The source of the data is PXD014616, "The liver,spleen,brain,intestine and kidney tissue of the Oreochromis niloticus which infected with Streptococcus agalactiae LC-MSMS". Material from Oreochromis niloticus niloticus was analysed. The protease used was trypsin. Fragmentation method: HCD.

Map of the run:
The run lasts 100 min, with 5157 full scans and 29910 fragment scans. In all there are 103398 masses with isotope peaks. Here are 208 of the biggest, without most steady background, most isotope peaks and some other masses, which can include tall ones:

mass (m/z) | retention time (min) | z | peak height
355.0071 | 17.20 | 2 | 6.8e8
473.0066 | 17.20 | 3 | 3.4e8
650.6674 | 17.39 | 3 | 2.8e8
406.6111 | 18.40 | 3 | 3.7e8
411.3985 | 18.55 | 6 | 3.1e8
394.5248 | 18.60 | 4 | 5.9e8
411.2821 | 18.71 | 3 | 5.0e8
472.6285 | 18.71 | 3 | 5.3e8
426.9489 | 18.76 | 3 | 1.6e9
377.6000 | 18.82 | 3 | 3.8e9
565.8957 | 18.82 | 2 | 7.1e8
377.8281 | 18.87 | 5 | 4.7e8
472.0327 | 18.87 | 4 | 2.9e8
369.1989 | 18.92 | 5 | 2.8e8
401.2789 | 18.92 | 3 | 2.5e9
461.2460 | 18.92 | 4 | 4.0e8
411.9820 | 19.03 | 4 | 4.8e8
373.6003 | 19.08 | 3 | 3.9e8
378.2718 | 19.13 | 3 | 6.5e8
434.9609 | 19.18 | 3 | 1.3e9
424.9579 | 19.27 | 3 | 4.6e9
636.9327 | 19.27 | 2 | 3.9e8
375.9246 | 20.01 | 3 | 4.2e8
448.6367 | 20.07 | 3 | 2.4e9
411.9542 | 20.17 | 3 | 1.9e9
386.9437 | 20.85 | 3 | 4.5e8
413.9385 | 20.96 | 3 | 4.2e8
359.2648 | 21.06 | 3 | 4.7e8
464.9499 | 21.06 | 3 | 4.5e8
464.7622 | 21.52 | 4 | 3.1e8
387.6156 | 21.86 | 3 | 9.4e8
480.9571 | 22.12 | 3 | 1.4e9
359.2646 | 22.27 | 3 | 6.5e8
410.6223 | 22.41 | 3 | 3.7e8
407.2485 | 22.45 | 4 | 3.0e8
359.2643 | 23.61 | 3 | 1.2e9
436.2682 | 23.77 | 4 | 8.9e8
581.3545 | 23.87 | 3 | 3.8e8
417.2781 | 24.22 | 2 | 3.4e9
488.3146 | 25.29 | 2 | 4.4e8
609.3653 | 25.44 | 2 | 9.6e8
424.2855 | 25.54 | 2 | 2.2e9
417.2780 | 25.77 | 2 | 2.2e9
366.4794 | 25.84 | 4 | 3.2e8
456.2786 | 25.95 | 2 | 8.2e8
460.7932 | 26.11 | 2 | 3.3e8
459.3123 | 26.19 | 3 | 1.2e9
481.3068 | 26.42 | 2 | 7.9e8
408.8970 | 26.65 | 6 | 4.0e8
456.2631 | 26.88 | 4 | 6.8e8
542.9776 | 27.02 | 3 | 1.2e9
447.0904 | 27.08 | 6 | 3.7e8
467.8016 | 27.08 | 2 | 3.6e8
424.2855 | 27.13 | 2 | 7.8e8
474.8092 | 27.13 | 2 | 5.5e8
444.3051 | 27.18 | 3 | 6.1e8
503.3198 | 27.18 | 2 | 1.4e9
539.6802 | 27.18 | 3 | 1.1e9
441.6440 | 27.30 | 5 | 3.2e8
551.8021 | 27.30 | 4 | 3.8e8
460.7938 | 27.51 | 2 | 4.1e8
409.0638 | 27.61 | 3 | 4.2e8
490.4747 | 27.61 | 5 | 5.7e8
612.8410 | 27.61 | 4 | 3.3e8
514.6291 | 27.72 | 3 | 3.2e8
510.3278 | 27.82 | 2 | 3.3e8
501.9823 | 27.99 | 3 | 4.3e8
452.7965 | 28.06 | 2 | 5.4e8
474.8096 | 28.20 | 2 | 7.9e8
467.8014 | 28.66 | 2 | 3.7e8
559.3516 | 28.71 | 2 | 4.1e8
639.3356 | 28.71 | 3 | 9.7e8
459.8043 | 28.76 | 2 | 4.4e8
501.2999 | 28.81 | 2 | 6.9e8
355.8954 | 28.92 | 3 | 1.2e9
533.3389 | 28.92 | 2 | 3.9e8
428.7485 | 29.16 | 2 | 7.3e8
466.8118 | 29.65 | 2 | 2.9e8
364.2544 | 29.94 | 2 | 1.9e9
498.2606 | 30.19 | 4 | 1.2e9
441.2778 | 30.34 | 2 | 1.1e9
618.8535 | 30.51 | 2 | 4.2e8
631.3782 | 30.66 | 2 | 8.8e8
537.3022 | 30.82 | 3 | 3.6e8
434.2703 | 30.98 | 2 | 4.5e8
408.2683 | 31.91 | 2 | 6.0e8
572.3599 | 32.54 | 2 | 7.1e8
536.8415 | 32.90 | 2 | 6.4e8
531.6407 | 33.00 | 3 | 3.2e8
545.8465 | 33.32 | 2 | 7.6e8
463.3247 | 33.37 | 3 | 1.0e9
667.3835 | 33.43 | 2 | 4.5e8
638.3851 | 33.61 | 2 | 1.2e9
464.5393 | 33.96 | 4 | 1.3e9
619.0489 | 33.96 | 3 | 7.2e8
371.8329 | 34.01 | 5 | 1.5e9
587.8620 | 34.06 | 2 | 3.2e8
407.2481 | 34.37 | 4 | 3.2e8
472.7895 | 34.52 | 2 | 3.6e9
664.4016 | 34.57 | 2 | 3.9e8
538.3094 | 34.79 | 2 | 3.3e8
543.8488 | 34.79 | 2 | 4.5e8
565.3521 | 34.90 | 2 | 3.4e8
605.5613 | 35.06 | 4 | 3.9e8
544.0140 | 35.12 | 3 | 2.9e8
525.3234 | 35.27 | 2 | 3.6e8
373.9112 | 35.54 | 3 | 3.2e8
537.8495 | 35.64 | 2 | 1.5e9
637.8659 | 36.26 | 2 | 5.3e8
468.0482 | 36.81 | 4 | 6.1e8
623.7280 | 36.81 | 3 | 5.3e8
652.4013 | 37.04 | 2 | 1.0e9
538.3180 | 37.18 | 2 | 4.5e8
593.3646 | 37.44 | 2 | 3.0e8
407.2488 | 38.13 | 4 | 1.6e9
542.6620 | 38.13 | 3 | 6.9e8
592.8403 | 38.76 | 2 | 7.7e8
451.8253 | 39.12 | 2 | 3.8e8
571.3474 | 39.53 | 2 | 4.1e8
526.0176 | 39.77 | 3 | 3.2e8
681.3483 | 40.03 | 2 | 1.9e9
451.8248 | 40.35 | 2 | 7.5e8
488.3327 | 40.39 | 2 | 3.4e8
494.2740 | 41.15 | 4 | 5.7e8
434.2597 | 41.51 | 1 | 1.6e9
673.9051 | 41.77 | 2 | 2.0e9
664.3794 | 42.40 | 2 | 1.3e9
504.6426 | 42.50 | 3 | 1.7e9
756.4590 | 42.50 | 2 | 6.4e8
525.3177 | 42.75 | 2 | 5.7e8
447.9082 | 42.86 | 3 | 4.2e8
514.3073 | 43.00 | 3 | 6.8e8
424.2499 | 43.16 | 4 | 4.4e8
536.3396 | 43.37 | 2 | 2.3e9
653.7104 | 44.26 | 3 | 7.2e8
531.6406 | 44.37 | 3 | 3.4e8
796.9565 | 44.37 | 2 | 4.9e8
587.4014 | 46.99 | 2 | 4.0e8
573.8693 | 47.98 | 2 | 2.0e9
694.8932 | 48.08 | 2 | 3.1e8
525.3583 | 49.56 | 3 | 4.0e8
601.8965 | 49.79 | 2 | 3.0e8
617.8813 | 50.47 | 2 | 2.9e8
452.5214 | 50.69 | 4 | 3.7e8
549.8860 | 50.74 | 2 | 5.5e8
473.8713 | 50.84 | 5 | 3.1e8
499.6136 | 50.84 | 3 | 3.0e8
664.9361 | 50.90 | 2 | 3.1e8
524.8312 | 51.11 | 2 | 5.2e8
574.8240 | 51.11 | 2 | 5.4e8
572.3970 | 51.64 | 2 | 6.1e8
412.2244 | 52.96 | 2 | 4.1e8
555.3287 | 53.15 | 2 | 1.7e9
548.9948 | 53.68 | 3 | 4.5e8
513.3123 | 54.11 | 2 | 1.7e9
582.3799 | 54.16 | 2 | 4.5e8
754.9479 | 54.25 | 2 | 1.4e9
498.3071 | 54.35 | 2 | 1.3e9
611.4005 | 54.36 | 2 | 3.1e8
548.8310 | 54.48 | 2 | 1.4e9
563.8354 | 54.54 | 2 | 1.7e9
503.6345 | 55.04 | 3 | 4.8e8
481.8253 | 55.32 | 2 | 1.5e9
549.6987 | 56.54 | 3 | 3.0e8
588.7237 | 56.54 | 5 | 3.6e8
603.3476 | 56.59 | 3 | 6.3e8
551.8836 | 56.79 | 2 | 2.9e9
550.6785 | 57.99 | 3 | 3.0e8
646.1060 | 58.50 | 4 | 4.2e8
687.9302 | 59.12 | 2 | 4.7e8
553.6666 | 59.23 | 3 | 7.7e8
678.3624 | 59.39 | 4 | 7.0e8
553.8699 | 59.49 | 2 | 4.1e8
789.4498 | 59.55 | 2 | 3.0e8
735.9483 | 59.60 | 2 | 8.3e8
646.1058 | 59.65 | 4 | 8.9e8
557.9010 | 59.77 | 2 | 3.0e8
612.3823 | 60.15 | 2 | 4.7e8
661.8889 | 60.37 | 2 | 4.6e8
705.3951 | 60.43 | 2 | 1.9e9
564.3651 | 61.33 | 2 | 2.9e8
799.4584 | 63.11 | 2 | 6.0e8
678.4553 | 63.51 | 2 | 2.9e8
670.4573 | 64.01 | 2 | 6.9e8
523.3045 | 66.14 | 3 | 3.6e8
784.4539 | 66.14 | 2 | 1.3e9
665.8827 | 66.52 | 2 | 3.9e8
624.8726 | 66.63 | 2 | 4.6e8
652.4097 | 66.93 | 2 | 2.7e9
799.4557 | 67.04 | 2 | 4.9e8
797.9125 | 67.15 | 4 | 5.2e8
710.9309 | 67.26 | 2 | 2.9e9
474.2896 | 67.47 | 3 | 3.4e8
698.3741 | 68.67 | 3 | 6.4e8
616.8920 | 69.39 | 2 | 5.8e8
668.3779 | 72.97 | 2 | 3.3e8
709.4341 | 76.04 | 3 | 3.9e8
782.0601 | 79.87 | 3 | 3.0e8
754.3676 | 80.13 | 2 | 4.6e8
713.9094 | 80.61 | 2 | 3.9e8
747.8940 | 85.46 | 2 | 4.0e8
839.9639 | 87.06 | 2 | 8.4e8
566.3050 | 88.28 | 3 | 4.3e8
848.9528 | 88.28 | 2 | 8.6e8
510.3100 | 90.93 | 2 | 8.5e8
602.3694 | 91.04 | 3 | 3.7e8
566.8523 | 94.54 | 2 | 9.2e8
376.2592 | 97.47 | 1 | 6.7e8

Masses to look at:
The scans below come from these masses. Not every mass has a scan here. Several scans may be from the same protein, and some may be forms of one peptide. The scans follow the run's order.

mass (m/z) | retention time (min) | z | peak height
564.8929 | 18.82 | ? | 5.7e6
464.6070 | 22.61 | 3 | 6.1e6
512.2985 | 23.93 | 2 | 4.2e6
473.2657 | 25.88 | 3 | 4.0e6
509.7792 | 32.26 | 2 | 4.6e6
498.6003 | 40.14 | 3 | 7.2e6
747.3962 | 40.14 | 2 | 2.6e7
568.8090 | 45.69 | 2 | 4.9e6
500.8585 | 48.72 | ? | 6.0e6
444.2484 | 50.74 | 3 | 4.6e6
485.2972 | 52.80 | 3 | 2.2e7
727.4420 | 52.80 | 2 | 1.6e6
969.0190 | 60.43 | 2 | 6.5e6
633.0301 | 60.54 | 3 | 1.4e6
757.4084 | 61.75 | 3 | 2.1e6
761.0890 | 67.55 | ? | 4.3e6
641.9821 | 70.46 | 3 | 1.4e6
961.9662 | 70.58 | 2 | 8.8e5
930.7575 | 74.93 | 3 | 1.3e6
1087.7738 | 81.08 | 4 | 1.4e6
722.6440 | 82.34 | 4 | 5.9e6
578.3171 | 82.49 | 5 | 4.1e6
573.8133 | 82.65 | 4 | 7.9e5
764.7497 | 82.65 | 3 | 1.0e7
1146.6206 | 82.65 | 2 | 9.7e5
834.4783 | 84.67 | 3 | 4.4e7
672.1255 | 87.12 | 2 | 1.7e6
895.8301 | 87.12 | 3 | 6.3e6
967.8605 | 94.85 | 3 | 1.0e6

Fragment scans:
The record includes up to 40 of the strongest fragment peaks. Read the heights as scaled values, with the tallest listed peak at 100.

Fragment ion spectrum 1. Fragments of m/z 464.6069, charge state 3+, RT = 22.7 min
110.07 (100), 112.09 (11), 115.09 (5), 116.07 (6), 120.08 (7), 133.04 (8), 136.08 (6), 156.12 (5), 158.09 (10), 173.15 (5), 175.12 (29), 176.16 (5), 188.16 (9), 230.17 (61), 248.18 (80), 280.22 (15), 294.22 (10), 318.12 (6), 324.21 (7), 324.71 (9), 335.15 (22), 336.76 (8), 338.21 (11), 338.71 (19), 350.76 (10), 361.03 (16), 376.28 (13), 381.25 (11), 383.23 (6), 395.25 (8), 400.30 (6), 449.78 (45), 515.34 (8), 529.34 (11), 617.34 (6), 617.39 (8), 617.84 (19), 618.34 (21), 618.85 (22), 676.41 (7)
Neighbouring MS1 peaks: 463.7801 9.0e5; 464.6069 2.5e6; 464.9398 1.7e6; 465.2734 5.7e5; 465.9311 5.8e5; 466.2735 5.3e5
Fragment assignments: 175.12 (y_1 +R), 335.15 (y_2 +C(cam)), 294.22 (b_1(2+) +(tmt)-K(tmt)), 350.76 (b_2(2+) +I), 400.30 (b_3(2+) +V), 529.34 (b_5(2+) +EE), 158.09 (y_1-17), 318.12 (y_2-17), 112.09 (imm. R-17), 133.04 (imm. C(cam)), 230.17 (whole tag)
Top hit: (tmt)-K(tmt)IVEEC(cam)R (0.70)

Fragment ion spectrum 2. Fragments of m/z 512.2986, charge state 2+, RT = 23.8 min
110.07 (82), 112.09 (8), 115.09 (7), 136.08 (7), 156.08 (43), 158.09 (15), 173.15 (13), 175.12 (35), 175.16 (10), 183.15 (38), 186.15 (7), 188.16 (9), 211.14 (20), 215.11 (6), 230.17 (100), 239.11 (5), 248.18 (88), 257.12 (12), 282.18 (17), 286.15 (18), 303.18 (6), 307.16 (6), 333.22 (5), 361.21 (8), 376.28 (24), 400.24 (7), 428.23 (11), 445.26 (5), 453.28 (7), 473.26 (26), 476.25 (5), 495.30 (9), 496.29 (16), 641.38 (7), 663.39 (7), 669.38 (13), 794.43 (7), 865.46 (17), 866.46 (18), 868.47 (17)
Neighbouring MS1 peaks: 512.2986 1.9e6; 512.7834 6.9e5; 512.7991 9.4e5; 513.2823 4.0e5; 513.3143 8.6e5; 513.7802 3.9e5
Fragment assignments: no ion series assigned
Top hit: none found

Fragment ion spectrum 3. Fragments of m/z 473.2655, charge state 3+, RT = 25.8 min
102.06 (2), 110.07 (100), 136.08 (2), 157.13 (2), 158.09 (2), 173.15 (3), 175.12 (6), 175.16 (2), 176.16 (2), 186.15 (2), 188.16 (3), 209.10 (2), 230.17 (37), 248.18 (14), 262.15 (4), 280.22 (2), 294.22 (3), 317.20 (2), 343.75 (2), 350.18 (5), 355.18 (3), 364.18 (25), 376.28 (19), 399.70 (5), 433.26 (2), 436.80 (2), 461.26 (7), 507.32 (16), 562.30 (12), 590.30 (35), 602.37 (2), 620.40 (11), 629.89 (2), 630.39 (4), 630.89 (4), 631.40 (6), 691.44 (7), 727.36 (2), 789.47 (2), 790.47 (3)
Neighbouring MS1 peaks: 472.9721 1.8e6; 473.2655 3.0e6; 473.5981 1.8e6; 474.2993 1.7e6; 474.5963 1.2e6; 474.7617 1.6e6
Fragment assignments: 376.28 (y_1 +K(tmt)), 507.32 (y_2 +M), 620.40 (y_3 +L), 691.44 (y_4 +A), 317.20 (b_1 +(tmt)-S), 461.26 (b_3 +GS), 590.30 (b_4 +E), 727.36 (b_5 +H), 364.18 (b_5(2+)), 399.70 (b_6(2+) +A), 355.18 (b_5-18(2+)), 433.26 (a_3), 562.30 (a_4), 209.10 (internal HA), 102.06 (imm. E), 110.07 (imm. H), 230.17 (whole tag)
Top hit: (tmt)-SGSEHALMK(tmt) (0.99)

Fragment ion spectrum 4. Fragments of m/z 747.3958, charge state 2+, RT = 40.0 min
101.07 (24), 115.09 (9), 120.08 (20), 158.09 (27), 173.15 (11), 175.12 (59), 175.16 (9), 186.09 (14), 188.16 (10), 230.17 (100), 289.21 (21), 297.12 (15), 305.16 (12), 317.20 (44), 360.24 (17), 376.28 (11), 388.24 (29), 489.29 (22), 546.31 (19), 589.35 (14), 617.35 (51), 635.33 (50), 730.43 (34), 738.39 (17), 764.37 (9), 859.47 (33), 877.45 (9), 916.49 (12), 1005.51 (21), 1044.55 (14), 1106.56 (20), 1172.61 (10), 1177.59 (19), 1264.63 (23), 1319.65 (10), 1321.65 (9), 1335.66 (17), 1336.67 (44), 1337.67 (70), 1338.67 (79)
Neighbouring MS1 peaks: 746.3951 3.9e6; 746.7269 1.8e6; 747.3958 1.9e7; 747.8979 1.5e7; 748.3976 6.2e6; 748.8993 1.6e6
Fragment assignments: 175.12 (y_1 +R), 635.33 (y_5), 764.37 (y_6 +E), 877.45 (y_7 +L), 1005.51 (y_9 +GA), 1106.56 (y_10 +T), 1177.59 (y_11 +A), 317.20 (b_1 +(tmt)-S), 388.24 (b_2 +A), 489.29 (b_3 +T), 546.31 (b_4 +G), 617.35 (b_5 +A), 730.43 (b_6 +L), 859.47 (b_7 +E), 916.49 (b_8 +G), 1044.55 (b_9 +Q), 1172.61 (b_10 +Q), 158.09 (y_1-17), 305.16 (y_2-17), 289.21 (a_1), 360.24 (a_2), 589.35 (a_5), 738.39 (precursor-18(2+)), 186.09 (internal GQ), 101.07 (imm. Q), 120.08 (imm. F), 230.17 (whole tag)
Top hit: (tmt)-SATGALEGQQFR (0.99)

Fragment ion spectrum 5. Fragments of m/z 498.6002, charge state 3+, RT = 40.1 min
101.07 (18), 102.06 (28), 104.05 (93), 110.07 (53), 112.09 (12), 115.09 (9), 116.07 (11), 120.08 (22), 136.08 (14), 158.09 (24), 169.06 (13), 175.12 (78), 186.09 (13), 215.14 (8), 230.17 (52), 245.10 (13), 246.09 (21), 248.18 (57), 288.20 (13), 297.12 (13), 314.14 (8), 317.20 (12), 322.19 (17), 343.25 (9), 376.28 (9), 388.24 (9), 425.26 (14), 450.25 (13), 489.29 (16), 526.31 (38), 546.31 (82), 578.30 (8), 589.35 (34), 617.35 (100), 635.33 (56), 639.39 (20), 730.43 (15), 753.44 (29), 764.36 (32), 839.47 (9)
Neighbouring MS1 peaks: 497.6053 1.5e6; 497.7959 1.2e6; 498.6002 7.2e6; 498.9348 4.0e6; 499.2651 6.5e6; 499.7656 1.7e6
The same neutral mass as scan 4, in a different charge state and at about the same time. Recurring here: scan 4's b_2, b_3, b_4, b_5, b_6, y_1, y_5 and y_6.
Fragment assignments: 175.12 (y_1 +R), 322.19 (y_2 +F), 450.25 (y_3 +Q), 578.30 (y_4 +Q), 635.33 (y_5 +G), 764.36 (y_6 +E), 317.20 (b_1 +(tmt)-S), 388.24 (b_2 +A), 489.29 (b_3 +T), 546.31 (b_4 +G), 617.35 (b_5 +A), 730.43 (b_6 +L), 158.09 (y_1-17), 589.35 (a_5), 186.09 (internal GQ), 314.14 (internal GQQ), 101.07 (imm. Q), 102.06 (imm. E), 112.09 (imm. R-17), 120.08 (imm. F), 230.17 (whole tag)
Top hit: (tmt)-SATGALEGQQFR (0.99)

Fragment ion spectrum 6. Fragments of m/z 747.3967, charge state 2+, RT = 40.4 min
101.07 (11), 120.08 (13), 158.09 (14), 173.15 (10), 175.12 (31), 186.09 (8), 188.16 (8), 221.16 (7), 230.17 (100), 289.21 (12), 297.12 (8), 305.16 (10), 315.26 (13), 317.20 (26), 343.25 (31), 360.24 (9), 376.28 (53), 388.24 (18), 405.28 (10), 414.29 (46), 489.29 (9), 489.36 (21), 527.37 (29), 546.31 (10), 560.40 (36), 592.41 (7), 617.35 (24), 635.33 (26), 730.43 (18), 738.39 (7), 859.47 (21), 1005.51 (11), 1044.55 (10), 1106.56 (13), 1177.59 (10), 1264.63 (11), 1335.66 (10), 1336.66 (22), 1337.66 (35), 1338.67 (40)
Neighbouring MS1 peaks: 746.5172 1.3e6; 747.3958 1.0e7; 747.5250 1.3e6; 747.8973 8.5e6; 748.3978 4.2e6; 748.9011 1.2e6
The same neutral mass as scan 5, at another charge and at about the same time. Shared peaks include that scan's b_1, b_2, b_3, b_4, b_5, b_6, y_1 and y_5.
Fragment assignments: 175.12 (y_1 +R), 635.33 (y_5), 1005.51 (y_9), 1106.56 (y_10 +T), 1177.59 (y_11 +A), 317.20 (b_1 +(tmt)-S), 388.24 (b_2 +A), 489.29 (b_3 +T), 546.31 (b_4 +G), 617.35 (b_5 +A), 730.43 (b_6 +L), 859.47 (b_7 +E), 1044.55 (b_9 +GQ), 158.09 (y_1-17), 305.16 (y_2-17), 289.21 (a_1), 360.24 (a_2), 738.39 (precursor-18(2+)), 101.07 (imm. Q), 120.08 (imm. F), 230.17 (whole tag)
Top hit: (tmt)-SATGALEGQQFR (0.99)

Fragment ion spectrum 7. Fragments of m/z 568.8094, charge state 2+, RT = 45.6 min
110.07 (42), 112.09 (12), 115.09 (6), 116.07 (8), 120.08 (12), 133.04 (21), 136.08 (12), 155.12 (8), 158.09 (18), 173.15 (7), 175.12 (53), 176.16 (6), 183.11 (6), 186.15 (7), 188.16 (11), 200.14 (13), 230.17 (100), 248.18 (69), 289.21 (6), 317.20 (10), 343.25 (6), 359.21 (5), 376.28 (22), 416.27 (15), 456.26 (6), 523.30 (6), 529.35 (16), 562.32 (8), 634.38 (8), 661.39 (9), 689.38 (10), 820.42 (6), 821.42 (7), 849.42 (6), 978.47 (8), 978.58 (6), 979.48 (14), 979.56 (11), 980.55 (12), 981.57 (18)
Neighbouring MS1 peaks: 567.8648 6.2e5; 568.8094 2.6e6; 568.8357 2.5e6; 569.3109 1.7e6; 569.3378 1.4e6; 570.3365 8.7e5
Fragment assignments: 175.12 (y_1 +R), 820.42 (y_6), 317.20 (b_1 +(tmt)-S), 416.27 (b_2 +V), 529.35 (b_3 +L), 689.38 (b_4 +C(cam)), 849.42 (b_5 +C(cam)), 158.09 (y_1-17), 289.21 (a_1), 661.39 (a_4), 821.42 (a_5), 112.09 (imm. R-17), 133.04 (imm. C(cam)), 230.17 (whole tag)
Top hit: (tmt)-SVLC(cam)C(cam)LR (0.99)

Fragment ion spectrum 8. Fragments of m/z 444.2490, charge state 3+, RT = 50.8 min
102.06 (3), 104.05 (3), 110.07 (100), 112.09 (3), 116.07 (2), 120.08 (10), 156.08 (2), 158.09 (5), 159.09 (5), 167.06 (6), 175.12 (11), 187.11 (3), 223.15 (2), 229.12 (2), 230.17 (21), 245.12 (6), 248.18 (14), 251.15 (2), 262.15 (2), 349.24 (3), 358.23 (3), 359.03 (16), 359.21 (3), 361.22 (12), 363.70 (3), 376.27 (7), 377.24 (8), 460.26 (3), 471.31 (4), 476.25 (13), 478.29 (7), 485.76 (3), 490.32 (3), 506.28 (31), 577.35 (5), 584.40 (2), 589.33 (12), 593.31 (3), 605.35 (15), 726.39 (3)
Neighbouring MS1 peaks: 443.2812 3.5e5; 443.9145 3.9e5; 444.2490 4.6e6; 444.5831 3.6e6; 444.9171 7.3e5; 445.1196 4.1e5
Fragment assignments: 175.12 (y_1 +R), 262.15 (y_2 +S), 361.22 (y_3 +V), 476.25 (y_4 +D), 589.33 (y_5 +L), 726.39 (y_6 +H), 363.70 (y_6(2+)), 377.24 (b_1 +(tmt)-F), 506.28 (b_2 +E), 605.35 (b_3 +V), 485.76 (b_6(2+) +HLD), 158.09 (y_1-17), 245.12 (y_2-17), 349.24 (a_1), 478.29 (a_2), 577.35 (a_3), 187.11 (internal VS), 223.15 (internal HL-28), 229.12 (internal EV), 251.15 (internal HL), 102.06 (imm. E), 110.07 (imm. H), 112.09 (imm. R-17), 120.08 (imm. F), 230.17 (whole tag)
Top hit: (tmt)-FEVHLDVSR (0.99)

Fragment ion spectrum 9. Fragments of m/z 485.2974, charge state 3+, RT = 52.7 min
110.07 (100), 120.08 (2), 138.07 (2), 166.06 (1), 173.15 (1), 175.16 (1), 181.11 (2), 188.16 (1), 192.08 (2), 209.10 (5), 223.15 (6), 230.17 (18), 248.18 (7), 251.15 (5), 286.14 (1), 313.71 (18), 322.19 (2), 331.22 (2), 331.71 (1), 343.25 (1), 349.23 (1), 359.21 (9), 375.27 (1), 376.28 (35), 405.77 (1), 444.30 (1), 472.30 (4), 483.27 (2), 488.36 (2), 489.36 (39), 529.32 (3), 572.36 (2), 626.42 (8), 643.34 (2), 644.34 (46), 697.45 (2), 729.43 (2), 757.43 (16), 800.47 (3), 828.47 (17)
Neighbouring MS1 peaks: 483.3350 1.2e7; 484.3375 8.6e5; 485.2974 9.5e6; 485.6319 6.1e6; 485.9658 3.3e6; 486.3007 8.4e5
Fragment assignments: 376.28 (y_1 +K(tmt)), 489.36 (y_2 +L), 626.42 (y_3 +H), 313.71 (y_3(2+)), 697.45 (y_4 +A), 349.23 (y_4(2+)), 405.77 (y_5(2+) +L), 359.21 (b_1 +(tmt)-E), 472.30 (b_2 +I), 529.32 (b_3 +G), 644.34 (b_4 +D), 757.43 (b_5 +L), 828.47 (b_6 +A), 483.27 (b_7(2+) +H), 331.22 (a_1), 444.30 (a_2), 729.43 (a_5), 800.47 (a_6), 181.11 (internal AH-28), 209.10 (internal AH), 223.15 (internal HL-28), 251.15 (internal HL), 286.14 (internal IGD), 322.19 (internal LAH), 110.07 (imm. H), 230.17 (whole tag)
Top hit: (tmt)-EIGDLAHLK(tmt) (0.99)

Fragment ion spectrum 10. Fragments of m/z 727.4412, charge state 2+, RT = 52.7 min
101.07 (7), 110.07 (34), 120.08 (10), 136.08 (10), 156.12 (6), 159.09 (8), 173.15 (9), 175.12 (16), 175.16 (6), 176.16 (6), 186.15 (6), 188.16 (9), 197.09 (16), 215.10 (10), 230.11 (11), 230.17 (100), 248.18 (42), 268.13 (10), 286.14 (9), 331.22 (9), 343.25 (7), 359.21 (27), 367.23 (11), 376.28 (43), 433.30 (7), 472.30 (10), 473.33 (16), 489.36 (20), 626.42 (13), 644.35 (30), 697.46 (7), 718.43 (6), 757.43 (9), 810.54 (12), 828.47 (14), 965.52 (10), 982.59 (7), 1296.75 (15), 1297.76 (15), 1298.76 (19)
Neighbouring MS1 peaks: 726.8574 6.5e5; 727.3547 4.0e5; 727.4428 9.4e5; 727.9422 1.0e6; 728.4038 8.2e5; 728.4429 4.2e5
Same neutral mass as scan 9, in a different charge state and at about the same time. Recurring here: that scan's b_2, b_4, b_5, b_6, y_1, y_2, y_3 and y_4.
Fragment assignments: 376.28 (y_1 +K(tmt)), 489.36 (y_2 +L), 626.42 (y_3 +H), 697.46 (y_4 +A), 810.54 (y_5 +L), 982.59 (y_7 +GD), 359.21 (b_1 +(tmt)-E), 472.30 (b_2 +I), 644.35 (b_4 +GD), 757.43 (b_5 +L), 828.47 (b_6 +A), 965.52 (b_7 +H), 331.22 (a_1), 718.43 (precursor-18(2+)), 286.14 (internal IGD), 110.07 (imm. H), 230.17 (whole tag)
Top hit: (tmt)-EIGDLAHLK(tmt) (0.99)

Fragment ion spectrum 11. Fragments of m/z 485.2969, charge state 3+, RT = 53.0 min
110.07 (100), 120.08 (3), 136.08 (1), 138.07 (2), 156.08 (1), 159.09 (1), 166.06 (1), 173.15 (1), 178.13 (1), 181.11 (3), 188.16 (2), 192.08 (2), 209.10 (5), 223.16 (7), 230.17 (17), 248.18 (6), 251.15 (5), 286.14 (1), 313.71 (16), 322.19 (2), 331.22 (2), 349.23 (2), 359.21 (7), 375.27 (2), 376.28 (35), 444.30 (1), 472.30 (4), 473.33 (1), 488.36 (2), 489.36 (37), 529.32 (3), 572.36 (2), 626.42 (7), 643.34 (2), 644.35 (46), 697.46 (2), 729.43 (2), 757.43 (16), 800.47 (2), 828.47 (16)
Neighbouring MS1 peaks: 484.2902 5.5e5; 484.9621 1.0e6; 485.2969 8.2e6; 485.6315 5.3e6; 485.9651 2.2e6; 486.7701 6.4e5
Same neutral mass as scan 10, in a different charge state and at about the same time. Shared peaks include scan 10's b_2, b_4, b_5, b_6, y_1, y_2, y_3 and y_4.
Fragment assignments: 376.28 (y_1 +K(tmt)), 489.36 (y_2 +L), 626.42 (y_3 +H), 313.71 (y_3(2+)), 697.46 (y_4 +A), 349.23 (y_4(2+)), 359.21 (b_1 +(tmt)-E), 472.30 (b_2 +I), 529.32 (b_3 +G), 644.35 (b_4 +D), 757.43 (b_5 +L), 828.47 (b_6 +A), 331.22 (a_1), 444.30 (a_2), 729.43 (a_5), 800.47 (a_6), 181.11 (internal AH-28), 209.10 (internal AH), 223.16 (internal HL-28), 251.15 (internal HL), 286.14 (internal IGD), 322.19 (internal LAH), 110.07 (imm. H), 230.17 (whole tag)
Top hit: (tmt)-EIGDLAHLK(tmt) (0.99)

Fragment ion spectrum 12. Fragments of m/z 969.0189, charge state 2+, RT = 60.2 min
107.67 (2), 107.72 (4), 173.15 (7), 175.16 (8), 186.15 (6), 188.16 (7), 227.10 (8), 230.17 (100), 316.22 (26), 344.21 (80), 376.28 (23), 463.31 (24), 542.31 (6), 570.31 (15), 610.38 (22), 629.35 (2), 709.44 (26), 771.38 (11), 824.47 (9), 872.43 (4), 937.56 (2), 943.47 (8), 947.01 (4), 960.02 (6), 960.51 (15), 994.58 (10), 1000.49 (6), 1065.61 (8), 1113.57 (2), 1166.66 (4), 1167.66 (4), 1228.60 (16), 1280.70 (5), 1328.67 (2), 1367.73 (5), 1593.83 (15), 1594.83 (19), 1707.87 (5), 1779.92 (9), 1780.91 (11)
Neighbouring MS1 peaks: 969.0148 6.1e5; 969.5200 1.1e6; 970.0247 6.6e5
Fragment assignments: 376.28 (y_1 +K(tmt)), 463.31 (y_2 +S), 610.38 (y_3 +F), 709.44 (y_4 +V), 824.47 (y_5 +D), 937.56 (y_6 +L), 994.58 (y_7 +G), 1065.61 (y_8 +A), 1166.66 (y_9 +T), 1280.70 (y_10 +N), 1367.73 (y_11 +S), 1593.83 (y_13 +PE), 344.21 (b_1 +(tmt)-N), 570.31 (b_3 +PE), 771.38 (b_5 +SN), 872.43 (b_6 +T), 943.47 (b_7 +A), 1000.49 (b_8 +G), 1113.57 (b_9 +L), 1228.60 (b_10 +D), 316.22 (a_1), 542.31 (a_3), 960.02 (precursor-18(2+)), 960.51 (precursor-17(2+)), 227.10 (internal PE), 230.17 (whole tag), 1167.66 (y_9 isotope), 1594.83 (y_13 isotope)
Top hit: (tmt)-NPESNTAGLDVFSK(tmt) (0.99)

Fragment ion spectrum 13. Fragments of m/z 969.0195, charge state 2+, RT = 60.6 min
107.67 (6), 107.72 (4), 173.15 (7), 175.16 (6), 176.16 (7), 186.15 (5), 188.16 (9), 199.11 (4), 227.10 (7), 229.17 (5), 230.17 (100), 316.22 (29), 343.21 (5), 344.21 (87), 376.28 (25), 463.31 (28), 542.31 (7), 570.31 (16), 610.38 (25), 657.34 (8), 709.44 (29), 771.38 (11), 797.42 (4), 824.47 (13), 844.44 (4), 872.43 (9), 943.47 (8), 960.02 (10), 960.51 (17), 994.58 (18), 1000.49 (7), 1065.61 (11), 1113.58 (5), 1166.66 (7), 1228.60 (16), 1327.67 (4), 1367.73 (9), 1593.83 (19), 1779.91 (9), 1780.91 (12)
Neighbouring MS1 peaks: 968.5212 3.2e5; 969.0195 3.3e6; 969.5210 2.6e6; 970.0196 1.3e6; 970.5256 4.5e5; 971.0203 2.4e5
Same precursor as scan 12 and at about the same time. Recurring here: that scan's y_3, y_4, y_5, y_7, y_8, y_9, y_11 and y_13.
Fragment assignments: 376.28 (y_1 +K(tmt)), 463.31 (y_2 +S), 610.38 (y_3 +F), 709.44 (y_4 +V), 824.47 (y_5 +D), 994.58 (y_7 +GL), 1065.61 (y_8 +A), 1166.66 (y_9 +T), 1367.73 (y_11 +SN), 1593.83 (y_13 +PE), 797.42 (y_13(2+)), 344.21 (b_1 +(tmt)-N), 570.31 (b_3 +PE), 657.34 (b_4 +S), 771.38 (b_5 +N), 872.43 (b_6 +T), 943.47 (b_7 +A), 1000.49 (b_8 +G), 1113.58 (b_9 +L), 1228.60 (b_10 +D), 1327.67 (b_11 +V), 316.22 (a_1), 542.31 (a_3), 844.44 (a_6), 960.02 (precursor-18(2+)), 960.51 (precursor-17(2+)), 199.11 (internal PE-28), 227.10 (internal PE), 230.17 (whole tag)
Top hit: (tmt)-NPESNTAGLDVFSK(tmt) (0.99)

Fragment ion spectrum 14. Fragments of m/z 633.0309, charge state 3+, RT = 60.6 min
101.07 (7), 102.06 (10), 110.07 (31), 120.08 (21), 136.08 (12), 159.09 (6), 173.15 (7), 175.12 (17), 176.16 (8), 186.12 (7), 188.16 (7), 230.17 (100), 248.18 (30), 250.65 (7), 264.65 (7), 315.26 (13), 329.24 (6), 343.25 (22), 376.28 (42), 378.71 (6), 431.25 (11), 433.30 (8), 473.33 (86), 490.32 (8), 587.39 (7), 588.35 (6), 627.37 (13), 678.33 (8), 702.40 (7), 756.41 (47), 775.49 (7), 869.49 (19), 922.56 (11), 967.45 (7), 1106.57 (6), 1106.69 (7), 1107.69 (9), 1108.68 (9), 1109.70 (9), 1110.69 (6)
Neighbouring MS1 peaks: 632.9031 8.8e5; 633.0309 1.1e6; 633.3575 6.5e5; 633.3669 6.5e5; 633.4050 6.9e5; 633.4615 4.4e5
Fragment assignments: 376.28 (y_1 +K(tmt)), 473.33 (y_2 +P), 588.35 (y_3 +D), 702.40 (y_4 +N), 431.25 (b_2 +(tmt)-NS), 627.37 (b_4 +PV), 756.41 (b_5 +E), 869.49 (b_6 +I), 102.06 (imm. E), 230.17 (whole tag)
Top hit: (tmt)-NSPVEILNVNDPK(tmt) (0.99)

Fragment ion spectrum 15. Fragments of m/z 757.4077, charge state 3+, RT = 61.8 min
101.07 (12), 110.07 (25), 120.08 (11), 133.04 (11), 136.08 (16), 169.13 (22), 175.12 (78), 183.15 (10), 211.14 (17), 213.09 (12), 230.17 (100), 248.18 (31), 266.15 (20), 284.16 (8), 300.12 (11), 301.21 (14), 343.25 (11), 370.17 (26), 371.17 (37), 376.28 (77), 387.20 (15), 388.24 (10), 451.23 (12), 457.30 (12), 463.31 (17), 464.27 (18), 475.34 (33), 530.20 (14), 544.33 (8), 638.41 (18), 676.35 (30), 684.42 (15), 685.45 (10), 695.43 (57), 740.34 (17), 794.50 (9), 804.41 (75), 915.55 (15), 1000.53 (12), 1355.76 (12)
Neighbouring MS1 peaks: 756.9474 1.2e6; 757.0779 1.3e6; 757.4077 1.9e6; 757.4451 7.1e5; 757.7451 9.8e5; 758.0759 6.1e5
Fragment assignments: 376.28 (y_1 +K(tmt)), 475.34 (y_2 +V), 638.41 (y_3 +Y), 695.43 (y_4 +G), 794.50 (y_5 +V), 464.27 (b_2 +(tmt)-FS), 676.35 (b_4 +PD), 804.41 (b_5 +Q), 1000.53 (b_7 +PV), 266.15 (internal PVS-18), 284.16 (internal PVS), 300.12 (internal SPD), 101.07 (imm. Q), 120.08 (imm. F), 136.08 (imm. Y), 230.17 (whole tag)
Top hit: (tmt)-FSPDQPVSASETVGYVK(tmt) with an M+1 precursor (0.99)

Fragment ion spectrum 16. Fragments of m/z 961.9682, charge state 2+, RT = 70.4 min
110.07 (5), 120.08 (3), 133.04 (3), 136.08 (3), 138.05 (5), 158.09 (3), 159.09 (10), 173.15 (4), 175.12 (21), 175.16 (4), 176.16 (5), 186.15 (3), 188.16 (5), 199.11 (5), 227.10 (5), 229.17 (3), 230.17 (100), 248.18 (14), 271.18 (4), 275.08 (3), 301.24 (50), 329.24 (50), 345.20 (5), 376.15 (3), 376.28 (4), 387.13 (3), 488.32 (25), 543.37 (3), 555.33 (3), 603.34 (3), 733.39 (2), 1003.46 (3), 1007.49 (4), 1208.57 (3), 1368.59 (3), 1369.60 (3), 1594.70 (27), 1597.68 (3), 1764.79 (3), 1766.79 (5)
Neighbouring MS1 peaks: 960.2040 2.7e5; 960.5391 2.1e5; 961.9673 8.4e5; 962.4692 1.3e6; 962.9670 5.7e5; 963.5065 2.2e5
Fragment assignments: 175.12 (y_1 +R), 488.32 (y_4 +TVI), 603.34 (y_5 +D), 1007.49 (y_8 +SWM), 1208.57 (y_10 +NS), 1368.59 (y_11 +C(cam)), 1594.70 (y_13 +PE), 329.24 (b_1 +(tmt)-V), 555.33 (b_3 +PE), 1003.46 (b_7), 158.09 (y_1-17), 271.18 (y_2-17), 301.24 (a_1), 199.11 (internal PE-28), 227.10 (internal PE), 275.08 (internal C(cam)N), 387.13 (internal PEC(cam)), 133.04 (imm. C(cam)), 159.09 (imm. W), 230.17 (whole tag), 1369.60 (y_11 isotope)
Top hit: (tmt)-VPEC(cam)NSSWMDTVIR (0.99)

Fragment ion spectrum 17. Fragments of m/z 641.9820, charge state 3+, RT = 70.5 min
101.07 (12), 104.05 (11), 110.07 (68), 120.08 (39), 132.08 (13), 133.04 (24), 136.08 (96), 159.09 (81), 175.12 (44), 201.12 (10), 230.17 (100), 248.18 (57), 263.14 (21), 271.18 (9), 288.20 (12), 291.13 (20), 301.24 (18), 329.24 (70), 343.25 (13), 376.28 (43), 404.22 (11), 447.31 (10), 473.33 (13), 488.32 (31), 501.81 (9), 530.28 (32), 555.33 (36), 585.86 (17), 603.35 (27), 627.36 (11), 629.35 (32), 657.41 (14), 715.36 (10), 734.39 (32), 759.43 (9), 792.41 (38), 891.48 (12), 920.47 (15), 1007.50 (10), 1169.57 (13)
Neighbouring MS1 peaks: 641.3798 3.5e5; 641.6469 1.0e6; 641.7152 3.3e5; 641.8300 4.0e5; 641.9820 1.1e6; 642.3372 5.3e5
Fragment assignments: 175.12 (y_1 +R), 288.20 (y_2 +I), 488.32 (y_4 +TV), 603.35 (y_5 +D), 734.39 (y_6 +M), 920.47 (y_7 +W), 1007.50 (y_8 +S), 329.24 (b_1 +(tmt)-V), 555.33 (b_3 +PE), 715.36 (b_4 +C(cam)), 271.18 (y_2-17), 301.24 (a_1), 104.05 (imm. M), 133.04 (imm. C(cam)), 159.09 (imm. W), 230.17 (whole tag)
Top hit: (tmt)-VPEC(cam)NSSWMDTVIR with an M+1 precursor (0.98)

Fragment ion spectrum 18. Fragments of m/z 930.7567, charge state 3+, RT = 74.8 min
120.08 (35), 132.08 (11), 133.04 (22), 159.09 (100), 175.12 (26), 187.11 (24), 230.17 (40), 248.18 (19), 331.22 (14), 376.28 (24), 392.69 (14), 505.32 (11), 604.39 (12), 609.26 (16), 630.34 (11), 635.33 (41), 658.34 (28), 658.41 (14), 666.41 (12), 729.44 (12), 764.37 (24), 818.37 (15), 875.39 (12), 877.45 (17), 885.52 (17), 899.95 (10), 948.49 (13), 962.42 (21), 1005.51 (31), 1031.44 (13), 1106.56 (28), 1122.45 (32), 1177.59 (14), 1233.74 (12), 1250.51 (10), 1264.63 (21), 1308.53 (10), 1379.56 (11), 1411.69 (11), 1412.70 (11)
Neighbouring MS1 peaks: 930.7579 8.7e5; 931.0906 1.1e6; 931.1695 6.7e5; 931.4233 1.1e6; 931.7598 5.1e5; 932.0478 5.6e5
Relative to scan 6, this peptide measures about 1296.47 Da heavier. The peaks in common include that scan's y_1, y_5, y_9, y_10 and y_11.
Fragment assignments: 175.12 (y_1 +R), 635.33 (y_5), 764.37 (y_6 +E), 877.45 (y_7 +L), 948.49 (y_8 +A), 1005.51 (y_9 +G), 1106.56 (y_10 +T), 1177.59 (y_11 +A), 1264.63 (y_12 +S), 1411.69 (y_13 +F), 658.34 (b_4), 818.37 (b_5 +C(cam)), 875.39 (b_6 +G), 962.42 (b_7 +S), 1122.45 (b_8 +C(cam)), 1308.53 (b_9 +W), 1379.56 (b_10 +A), 630.34 (a_4), 120.08 (imm. F), 133.04 (imm. C(cam)), 159.09 (imm. W), 230.17 (whole tag), 1412.70 (y_13 isotope)
Top hit: (tmt)-DQGQC(cam)GSC(cam)WAFSATGALEGQQFR (0.99)

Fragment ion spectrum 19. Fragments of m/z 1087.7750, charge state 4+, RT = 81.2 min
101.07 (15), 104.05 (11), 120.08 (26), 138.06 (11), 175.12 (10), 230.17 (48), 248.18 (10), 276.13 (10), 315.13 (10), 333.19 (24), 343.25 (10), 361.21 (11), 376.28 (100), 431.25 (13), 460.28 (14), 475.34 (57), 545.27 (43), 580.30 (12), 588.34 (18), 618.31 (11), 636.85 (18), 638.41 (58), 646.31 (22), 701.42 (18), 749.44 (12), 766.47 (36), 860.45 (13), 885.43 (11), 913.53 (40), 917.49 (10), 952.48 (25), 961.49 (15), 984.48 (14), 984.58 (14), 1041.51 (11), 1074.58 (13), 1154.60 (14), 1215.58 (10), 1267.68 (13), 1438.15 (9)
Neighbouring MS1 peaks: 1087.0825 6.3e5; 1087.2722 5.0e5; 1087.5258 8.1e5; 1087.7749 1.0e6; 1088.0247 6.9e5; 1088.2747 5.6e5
Fragment assignments: 376.28 (y_1 +K(tmt)), 475.34 (y_2 +V), 638.41 (y_3 +Y), 766.47 (y_4 +Q), 913.53 (y_5 +F), 361.21 (b_1 +(tmt)-M), 460.28 (b_2 +V), 588.34 (b_3 +Q), 701.42 (b_4 +L), 917.49 (b_6 +SE), 952.48 (b_14(2+)), 1215.58 (b_19(2+)), 1438.15 (b_24(2+)), 749.44 (y_4-17), 276.13 (internal FQ), 315.13 (internal DQA), 101.07 (imm. Q), 104.05 (imm. M), 120.08 (imm. F), 230.17 (whole tag)
Top hit: (tmt)-MVQLSEQNLVEC(cam)SRPEGNEGC(cam)NGGLMDQAFQYVK(tmt) with an M+2 precursor (0.85)

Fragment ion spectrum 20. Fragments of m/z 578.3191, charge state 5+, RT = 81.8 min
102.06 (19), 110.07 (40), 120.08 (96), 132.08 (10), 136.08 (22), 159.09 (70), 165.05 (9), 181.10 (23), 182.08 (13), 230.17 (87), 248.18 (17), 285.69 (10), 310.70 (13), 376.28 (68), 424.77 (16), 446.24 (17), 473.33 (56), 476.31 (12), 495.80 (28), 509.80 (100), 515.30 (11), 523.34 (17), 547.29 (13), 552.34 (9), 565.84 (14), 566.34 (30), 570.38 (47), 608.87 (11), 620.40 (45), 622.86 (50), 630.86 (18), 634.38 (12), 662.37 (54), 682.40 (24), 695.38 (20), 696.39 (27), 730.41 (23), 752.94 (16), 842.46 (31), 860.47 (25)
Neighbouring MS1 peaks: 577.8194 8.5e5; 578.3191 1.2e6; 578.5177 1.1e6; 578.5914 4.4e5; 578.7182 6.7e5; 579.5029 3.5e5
Fragment assignments: 376.28 (y_1 +K(tmt)), 473.33 (y_2 +P), 570.38 (y_3 +P), 285.69 (y_3(2+)), 730.41 (y_4 +C(cam)), 446.24 (b_2 +(tmt)-TD), 547.29 (b_3 +T), 509.80 (b_5(2+) +NK(tmt)), 566.34 (b_6(2+) +I), 630.86 (b_7(2+) +E), 695.38 (b_8(2+) +E), 102.06 (imm. E), 110.07 (imm. H), 120.08 (imm. F), 230.17 (whole tag)
Top hit: (tmt)-TDTNK(tmt)IEEFLEEHLC(cam)PPK(tmt) (0.90)

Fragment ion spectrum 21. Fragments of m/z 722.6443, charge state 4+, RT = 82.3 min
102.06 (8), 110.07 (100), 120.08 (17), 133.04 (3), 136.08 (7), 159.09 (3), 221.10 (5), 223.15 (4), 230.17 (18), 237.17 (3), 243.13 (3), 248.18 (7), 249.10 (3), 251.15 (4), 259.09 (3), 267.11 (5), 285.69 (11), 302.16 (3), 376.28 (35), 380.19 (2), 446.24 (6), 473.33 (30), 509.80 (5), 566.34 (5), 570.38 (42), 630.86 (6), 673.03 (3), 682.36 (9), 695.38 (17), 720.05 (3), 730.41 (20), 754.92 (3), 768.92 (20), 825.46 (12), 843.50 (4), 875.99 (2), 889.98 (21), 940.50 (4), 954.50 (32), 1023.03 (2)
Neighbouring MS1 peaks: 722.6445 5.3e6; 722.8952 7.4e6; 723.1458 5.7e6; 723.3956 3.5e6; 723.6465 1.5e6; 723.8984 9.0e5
The same neutral mass as scan 20, in a different charge state and at about the same time. The peaks in common include that scan's b_6(2+), b_7(2+), b_8(2+), y_1, y_2, y_3, y_3(2+) and y_4.
Fragment assignments: 376.28 (y_1 +K(tmt)), 473.33 (y_2 +P), 237.17 (y_2(2+)), 570.38 (y_3 +P), 285.69 (y_3(2+)), 730.41 (y_4 +C(cam)), 843.50 (y_5 +L), 446.24 (b_2 +(tmt)-TD), 509.80 (b_5(2+) +TNK(tmt)), 566.34 (b_6(2+) +I), 630.86 (b_7(2+) +E), 695.38 (b_8(2+) +E), 768.92 (b_9(2+) +F), 825.46 (b_10(2+) +L), 889.98 (b_11(2+) +E), 954.50 (b_12(2+) +E), 1023.03 (b_13(2+) +H), 682.36 (b_13(3+)), 720.05 (b_14(3+) +L), 223.15 (internal HL-28), 243.13 (internal IE), 249.10 (internal EH-18), 251.15 (internal HL), 259.09 (internal EE), 267.11 (internal EH), 380.19 (internal EHL), 102.06 (imm. E), 110.07 (imm. H), 120.08 (imm. F), 133.04 (imm. C(cam)), 230.17 (whole tag)
Top hit: (tmt)-TDTNK(tmt)IEEFLEEHLC(cam)PPK(tmt) (0.99)

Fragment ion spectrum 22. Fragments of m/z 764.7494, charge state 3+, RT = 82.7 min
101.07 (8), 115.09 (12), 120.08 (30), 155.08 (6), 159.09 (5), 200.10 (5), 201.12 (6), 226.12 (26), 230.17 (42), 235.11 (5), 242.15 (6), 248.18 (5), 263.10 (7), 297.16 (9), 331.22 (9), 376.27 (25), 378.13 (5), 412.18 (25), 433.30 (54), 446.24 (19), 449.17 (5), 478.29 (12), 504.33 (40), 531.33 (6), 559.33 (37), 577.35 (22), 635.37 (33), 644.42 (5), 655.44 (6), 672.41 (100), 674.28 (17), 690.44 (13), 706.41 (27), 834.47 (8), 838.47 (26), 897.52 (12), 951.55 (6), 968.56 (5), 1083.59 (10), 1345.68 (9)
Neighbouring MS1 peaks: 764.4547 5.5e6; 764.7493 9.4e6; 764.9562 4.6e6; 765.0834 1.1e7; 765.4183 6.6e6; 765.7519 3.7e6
Fragment assignments: 376.27 (y_1 +K(tmt)), 433.30 (y_2 +G), 504.33 (y_3 +A), 635.37 (y_4 +M), 706.41 (y_5 +A), 834.47 (y_6 +Q), 446.24 (b_2 +(tmt)-SE), 559.33 (b_3 +I), 672.41 (b_4 +L), 897.52 (b_6 +PQ), 968.56 (b_7 +A), 1083.59 (b_8 +D), 1345.68 (b_10 +FD), 531.33 (a_3), 644.42 (a_4), 200.10 (internal QA), 226.12 (internal PQ), 235.11 (internal DF-28), 242.15 (internal LQ), 263.10 (internal DF), 297.16 (internal PQA), 378.13 (internal DFD), 412.18 (internal PQAD), 449.17 (internal ADFD), 674.28 (internal PQADFD), 101.07 (imm. Q), 120.08 (imm. F), 230.17 (whole tag)
Top hit: (tmt)-SEILPQADFDLQAMAGK(tmt) (0.99)

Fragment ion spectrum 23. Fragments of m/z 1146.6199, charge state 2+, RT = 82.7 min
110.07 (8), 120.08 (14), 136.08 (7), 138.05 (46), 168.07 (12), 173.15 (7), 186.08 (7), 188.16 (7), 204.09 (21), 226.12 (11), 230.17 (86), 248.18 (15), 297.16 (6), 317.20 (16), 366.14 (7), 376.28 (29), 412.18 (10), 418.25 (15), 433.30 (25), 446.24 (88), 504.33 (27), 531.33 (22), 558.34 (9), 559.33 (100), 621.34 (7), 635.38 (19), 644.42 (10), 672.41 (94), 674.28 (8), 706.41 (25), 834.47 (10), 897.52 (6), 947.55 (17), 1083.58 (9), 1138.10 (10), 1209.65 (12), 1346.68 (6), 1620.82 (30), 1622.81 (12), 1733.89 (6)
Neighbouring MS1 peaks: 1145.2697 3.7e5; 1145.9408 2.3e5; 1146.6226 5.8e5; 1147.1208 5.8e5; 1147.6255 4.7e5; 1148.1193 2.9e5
The same neutral mass as scan 22, in a different charge state and at about the same time. Recurring here: scan 22's b_6, b_8, y_1, y_2, y_3, y_4, y_5 and y_6.
Fragment assignments: 376.28 (y_1 +K(tmt)), 433.30 (y_2 +G), 504.33 (y_3 +A), 635.38 (y_4 +M), 706.41 (y_5 +A), 834.47 (y_6 +Q), 947.55 (y_7 +L), 1209.65 (y_9 +FD), 1620.82 (y_13), 317.20 (b_1 +(tmt)-S), 446.24 (b_2 +E), 559.33 (b_3 +I), 672.41 (b_4 +L), 897.52 (b_6 +PQ), 1083.58 (b_8 +AD), 418.25 (a_2), 531.33 (a_3), 644.42 (a_4), 1138.10 (precursor-17(2+)), 226.12 (internal PQ), 297.16 (internal PQA), 412.18 (internal PQAD), 674.28 (internal PQADFD), 120.08 (imm. F), 230.17 (whole tag)
Top hit: (tmt)-SEILPQADFDLQAMAGK(tmt) (0.99)

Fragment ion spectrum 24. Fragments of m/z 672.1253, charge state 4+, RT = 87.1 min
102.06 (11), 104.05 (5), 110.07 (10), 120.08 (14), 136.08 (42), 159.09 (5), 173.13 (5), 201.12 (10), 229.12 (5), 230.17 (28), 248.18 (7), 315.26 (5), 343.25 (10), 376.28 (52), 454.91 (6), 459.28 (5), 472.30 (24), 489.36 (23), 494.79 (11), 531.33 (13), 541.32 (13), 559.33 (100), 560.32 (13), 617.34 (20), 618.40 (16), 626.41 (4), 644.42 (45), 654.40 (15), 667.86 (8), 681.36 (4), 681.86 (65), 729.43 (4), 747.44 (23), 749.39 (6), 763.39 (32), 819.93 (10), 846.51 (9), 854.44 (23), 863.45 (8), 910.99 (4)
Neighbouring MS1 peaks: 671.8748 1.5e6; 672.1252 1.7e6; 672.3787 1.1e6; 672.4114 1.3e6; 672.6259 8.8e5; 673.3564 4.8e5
Fragment assignments: 376.28 (y_1 +K(tmt)), 489.36 (y_2 +L), 618.40 (y_3 +E), 747.44 (y_4 +E), 846.51 (y_5 +V), 459.28 (b_4(2+)), 494.79 (b_5(2+) +A), 560.32 (b_6(2+) +M), 617.34 (b_7(2+) +N), 681.86 (b_8(2+) +E), 763.39 (b_9(2+) +Y), 819.93 (b_10(2+) +I), 863.45 (b_11(2+) +S), 729.43 (y_4-18), 854.44 (b_11-18(2+)), 910.99 (b_12-18(2+)), 173.13 (internal IS-28), 201.12 (internal IS), 229.12 (internal VE), 102.06 (imm. E), 104.05 (imm. M), 136.08 (imm. Y), 230.17 (whole tag)
Top hit: (tmt)-SK(tmt)ENAMNEYISLVEELK(tmt) with an M+1 precursor (0.99)

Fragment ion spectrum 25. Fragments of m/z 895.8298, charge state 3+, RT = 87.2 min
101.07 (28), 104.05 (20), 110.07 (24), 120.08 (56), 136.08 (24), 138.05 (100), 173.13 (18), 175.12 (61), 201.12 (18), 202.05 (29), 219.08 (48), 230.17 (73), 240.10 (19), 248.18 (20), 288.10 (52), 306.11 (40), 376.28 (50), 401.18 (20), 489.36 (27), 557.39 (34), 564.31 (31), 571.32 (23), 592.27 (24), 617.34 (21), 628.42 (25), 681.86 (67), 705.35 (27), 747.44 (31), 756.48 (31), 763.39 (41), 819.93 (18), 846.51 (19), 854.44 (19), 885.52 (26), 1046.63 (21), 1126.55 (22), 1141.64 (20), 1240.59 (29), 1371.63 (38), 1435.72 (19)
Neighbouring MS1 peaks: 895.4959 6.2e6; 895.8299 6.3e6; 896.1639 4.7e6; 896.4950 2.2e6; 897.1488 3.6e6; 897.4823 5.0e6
Fragment assignments: 376.28 (y_1 +K(tmt)), 489.36 (y_2 +L), 747.44 (y_4 +EE), 846.51 (y_5 +V), 1046.63 (y_7 +SL), 617.34 (b_7(2+)), 681.86 (b_8(2+) +E), 763.39 (b_9(2+) +Y), 819.93 (b_10(2+) +I), 854.44 (b_11-18(2+)), 104.05 (imm. M), 136.08 (imm. Y), 230.17 (whole tag)
Top hit: (tmt)-SK(tmt)ENAMNEYISLVEELK(tmt) with an M+1 precursor (0.99)

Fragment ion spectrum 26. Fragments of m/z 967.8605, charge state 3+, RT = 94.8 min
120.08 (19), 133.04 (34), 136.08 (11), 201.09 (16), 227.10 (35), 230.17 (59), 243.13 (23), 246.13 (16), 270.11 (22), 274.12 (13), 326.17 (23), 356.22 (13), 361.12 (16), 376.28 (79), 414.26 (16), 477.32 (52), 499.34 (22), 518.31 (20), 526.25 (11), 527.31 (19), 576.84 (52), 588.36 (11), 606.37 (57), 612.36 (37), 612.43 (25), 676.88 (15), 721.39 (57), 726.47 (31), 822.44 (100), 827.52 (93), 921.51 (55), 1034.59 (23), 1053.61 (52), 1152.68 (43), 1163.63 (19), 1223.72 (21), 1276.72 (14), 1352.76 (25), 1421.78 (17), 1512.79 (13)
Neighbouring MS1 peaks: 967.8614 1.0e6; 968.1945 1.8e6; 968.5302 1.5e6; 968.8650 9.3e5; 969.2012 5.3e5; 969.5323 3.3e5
Fragment assignments: 376.28 (y_1 +K(tmt)), 477.32 (y_2 +T), 606.37 (y_3 +E), 721.39 (y_4 +D), 822.44 (y_5 +T), 921.51 (y_6 +V), 1034.59 (y_7 +L), 1163.63 (y_8 +E), 1276.72 (y_9 +L), 499.34 (b_3 +(tmt)-LGV), 612.43 (b_4 +L), 726.47 (b_5 +N), 827.52 (b_6 +T), 1053.61 (b_8 +PE), 1152.68 (b_9 +V), 1223.72 (b_10 +A), 1352.76 (b_11 +E), 1512.79 (b_12 +C(cam)), 588.36 (y_3-18), 201.09 (internal AE), 227.10 (internal PE), 243.13 (internal LE), 246.13 (internal C(cam)I-28), 274.12 (internal C(cam)I), 326.17 (internal PEV), 356.22 (internal ILE), 361.12 (internal AEC(cam)), 526.25 (internal PEVAE), 133.04 (imm. C(cam)), 230.17 (whole tag)
Top hit: (tmt)-LGVLNTPEVAEC(cam)ILELVTDETK(tmt) (0.90)

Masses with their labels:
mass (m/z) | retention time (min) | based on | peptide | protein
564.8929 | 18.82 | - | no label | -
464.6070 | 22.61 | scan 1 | (tmt)-K(tmt)IVEEC(cam)R (uncertain) | RSU1, if the peptide is right
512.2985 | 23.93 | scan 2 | no label | -
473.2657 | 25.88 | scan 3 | (tmt)-SGSEHALMK(tmt) | ctsla
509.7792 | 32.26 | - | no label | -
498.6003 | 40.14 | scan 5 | (tmt)-SATGALEGQQFR | ctsla
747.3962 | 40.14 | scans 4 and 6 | (tmt)-SATGALEGQQFR | ctsla
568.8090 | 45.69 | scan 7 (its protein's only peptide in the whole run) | (tmt)-SVLC(cam)C(cam)LR | ptges3a (rests on one peptide)
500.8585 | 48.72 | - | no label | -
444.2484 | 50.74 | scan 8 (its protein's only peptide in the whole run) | (tmt)-FEVHLDVSR | nmi (rests on one peptide)
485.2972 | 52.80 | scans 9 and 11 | (tmt)-EIGDLAHLK(tmt) | RSU1
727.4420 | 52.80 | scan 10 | (tmt)-EIGDLAHLK(tmt) | RSU1
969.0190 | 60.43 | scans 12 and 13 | (tmt)-NPESNTAGLDVFSK(tmt) | CLIC1
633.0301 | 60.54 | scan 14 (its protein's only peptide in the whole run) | (tmt)-NSPVEILNVNDPK(tmt) | Neural cell adhesion molecule L1 (I3KBW9) (rests on one peptide)
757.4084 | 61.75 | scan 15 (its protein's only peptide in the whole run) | (tmt)-FSPDQPVSASETVGYVK(tmt) with an M+1 precursor | ifi44g (rests on one peptide)
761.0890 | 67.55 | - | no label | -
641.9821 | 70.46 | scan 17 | (tmt)-VPEC(cam)NSSWMDTVIR with an M+1 precursor | DLAT
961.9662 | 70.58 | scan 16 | (tmt)-VPEC(cam)NSSWMDTVIR | DLAT
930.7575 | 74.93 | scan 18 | (tmt)-DQGQC(cam)GSC(cam)WAFSATGALEGQQFR | ctsla
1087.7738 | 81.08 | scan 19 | (tmt)-MVQLSEQNLVEC(cam)SRPEGNEGC(cam)NGGLMDQAFQYVK(tmt) with an M+2 precursor | ctsla
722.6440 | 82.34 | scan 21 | (tmt)-TDTNK(tmt)IEEFLEEHLC(cam)PPK(tmt) | CLIC1
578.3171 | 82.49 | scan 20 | (tmt)-TDTNK(tmt)IEEFLEEHLC(cam)PPK(tmt) | CLIC1
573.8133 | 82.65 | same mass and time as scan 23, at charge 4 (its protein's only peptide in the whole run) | (tmt)-SEILPQADFDLQAMAGK(tmt) | ptgdsl1 (rests on one peptide)
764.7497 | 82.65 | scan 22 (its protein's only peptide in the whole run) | (tmt)-SEILPQADFDLQAMAGK(tmt) | ptgdsl1 (rests on one peptide)
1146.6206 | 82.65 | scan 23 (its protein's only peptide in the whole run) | (tmt)-SEILPQADFDLQAMAGK(tmt) | ptgdsl1 (rests on one peptide)
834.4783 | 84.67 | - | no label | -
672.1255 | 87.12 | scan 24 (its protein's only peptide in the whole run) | (tmt)-SK(tmt)ENAMNEYISLVEELK(tmt) with an M+1 precursor | DBI (rests on one peptide)
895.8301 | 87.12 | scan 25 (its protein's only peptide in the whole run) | (tmt)-SK(tmt)ENAMNEYISLVEELK(tmt) with an M+1 precursor | DBI (rests on one peptide)
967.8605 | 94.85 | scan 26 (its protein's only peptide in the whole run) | (tmt)-LGVLNTPEVAEC(cam)ILELVTDETK(tmt) | 15-hydroxyprostaglandin dehydrogenase [NAD(+)] (I3KL37) (rests on one peptide)

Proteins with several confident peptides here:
- Scans 3, 4, 5, 6, 18 and 19: 4 peptides of Cathepsin L, like (ctsla, A0A669DI55). These scans cover residues 150-172, 177-210 and 250-258 of its 354 residues.
- Scans 12, 13, 20 and 21: 2 peptides of Chloride intracellular channel protein (CLIC1, I3KUE9). These scans cover residues 76-93 and 101-114 of its 254 residues.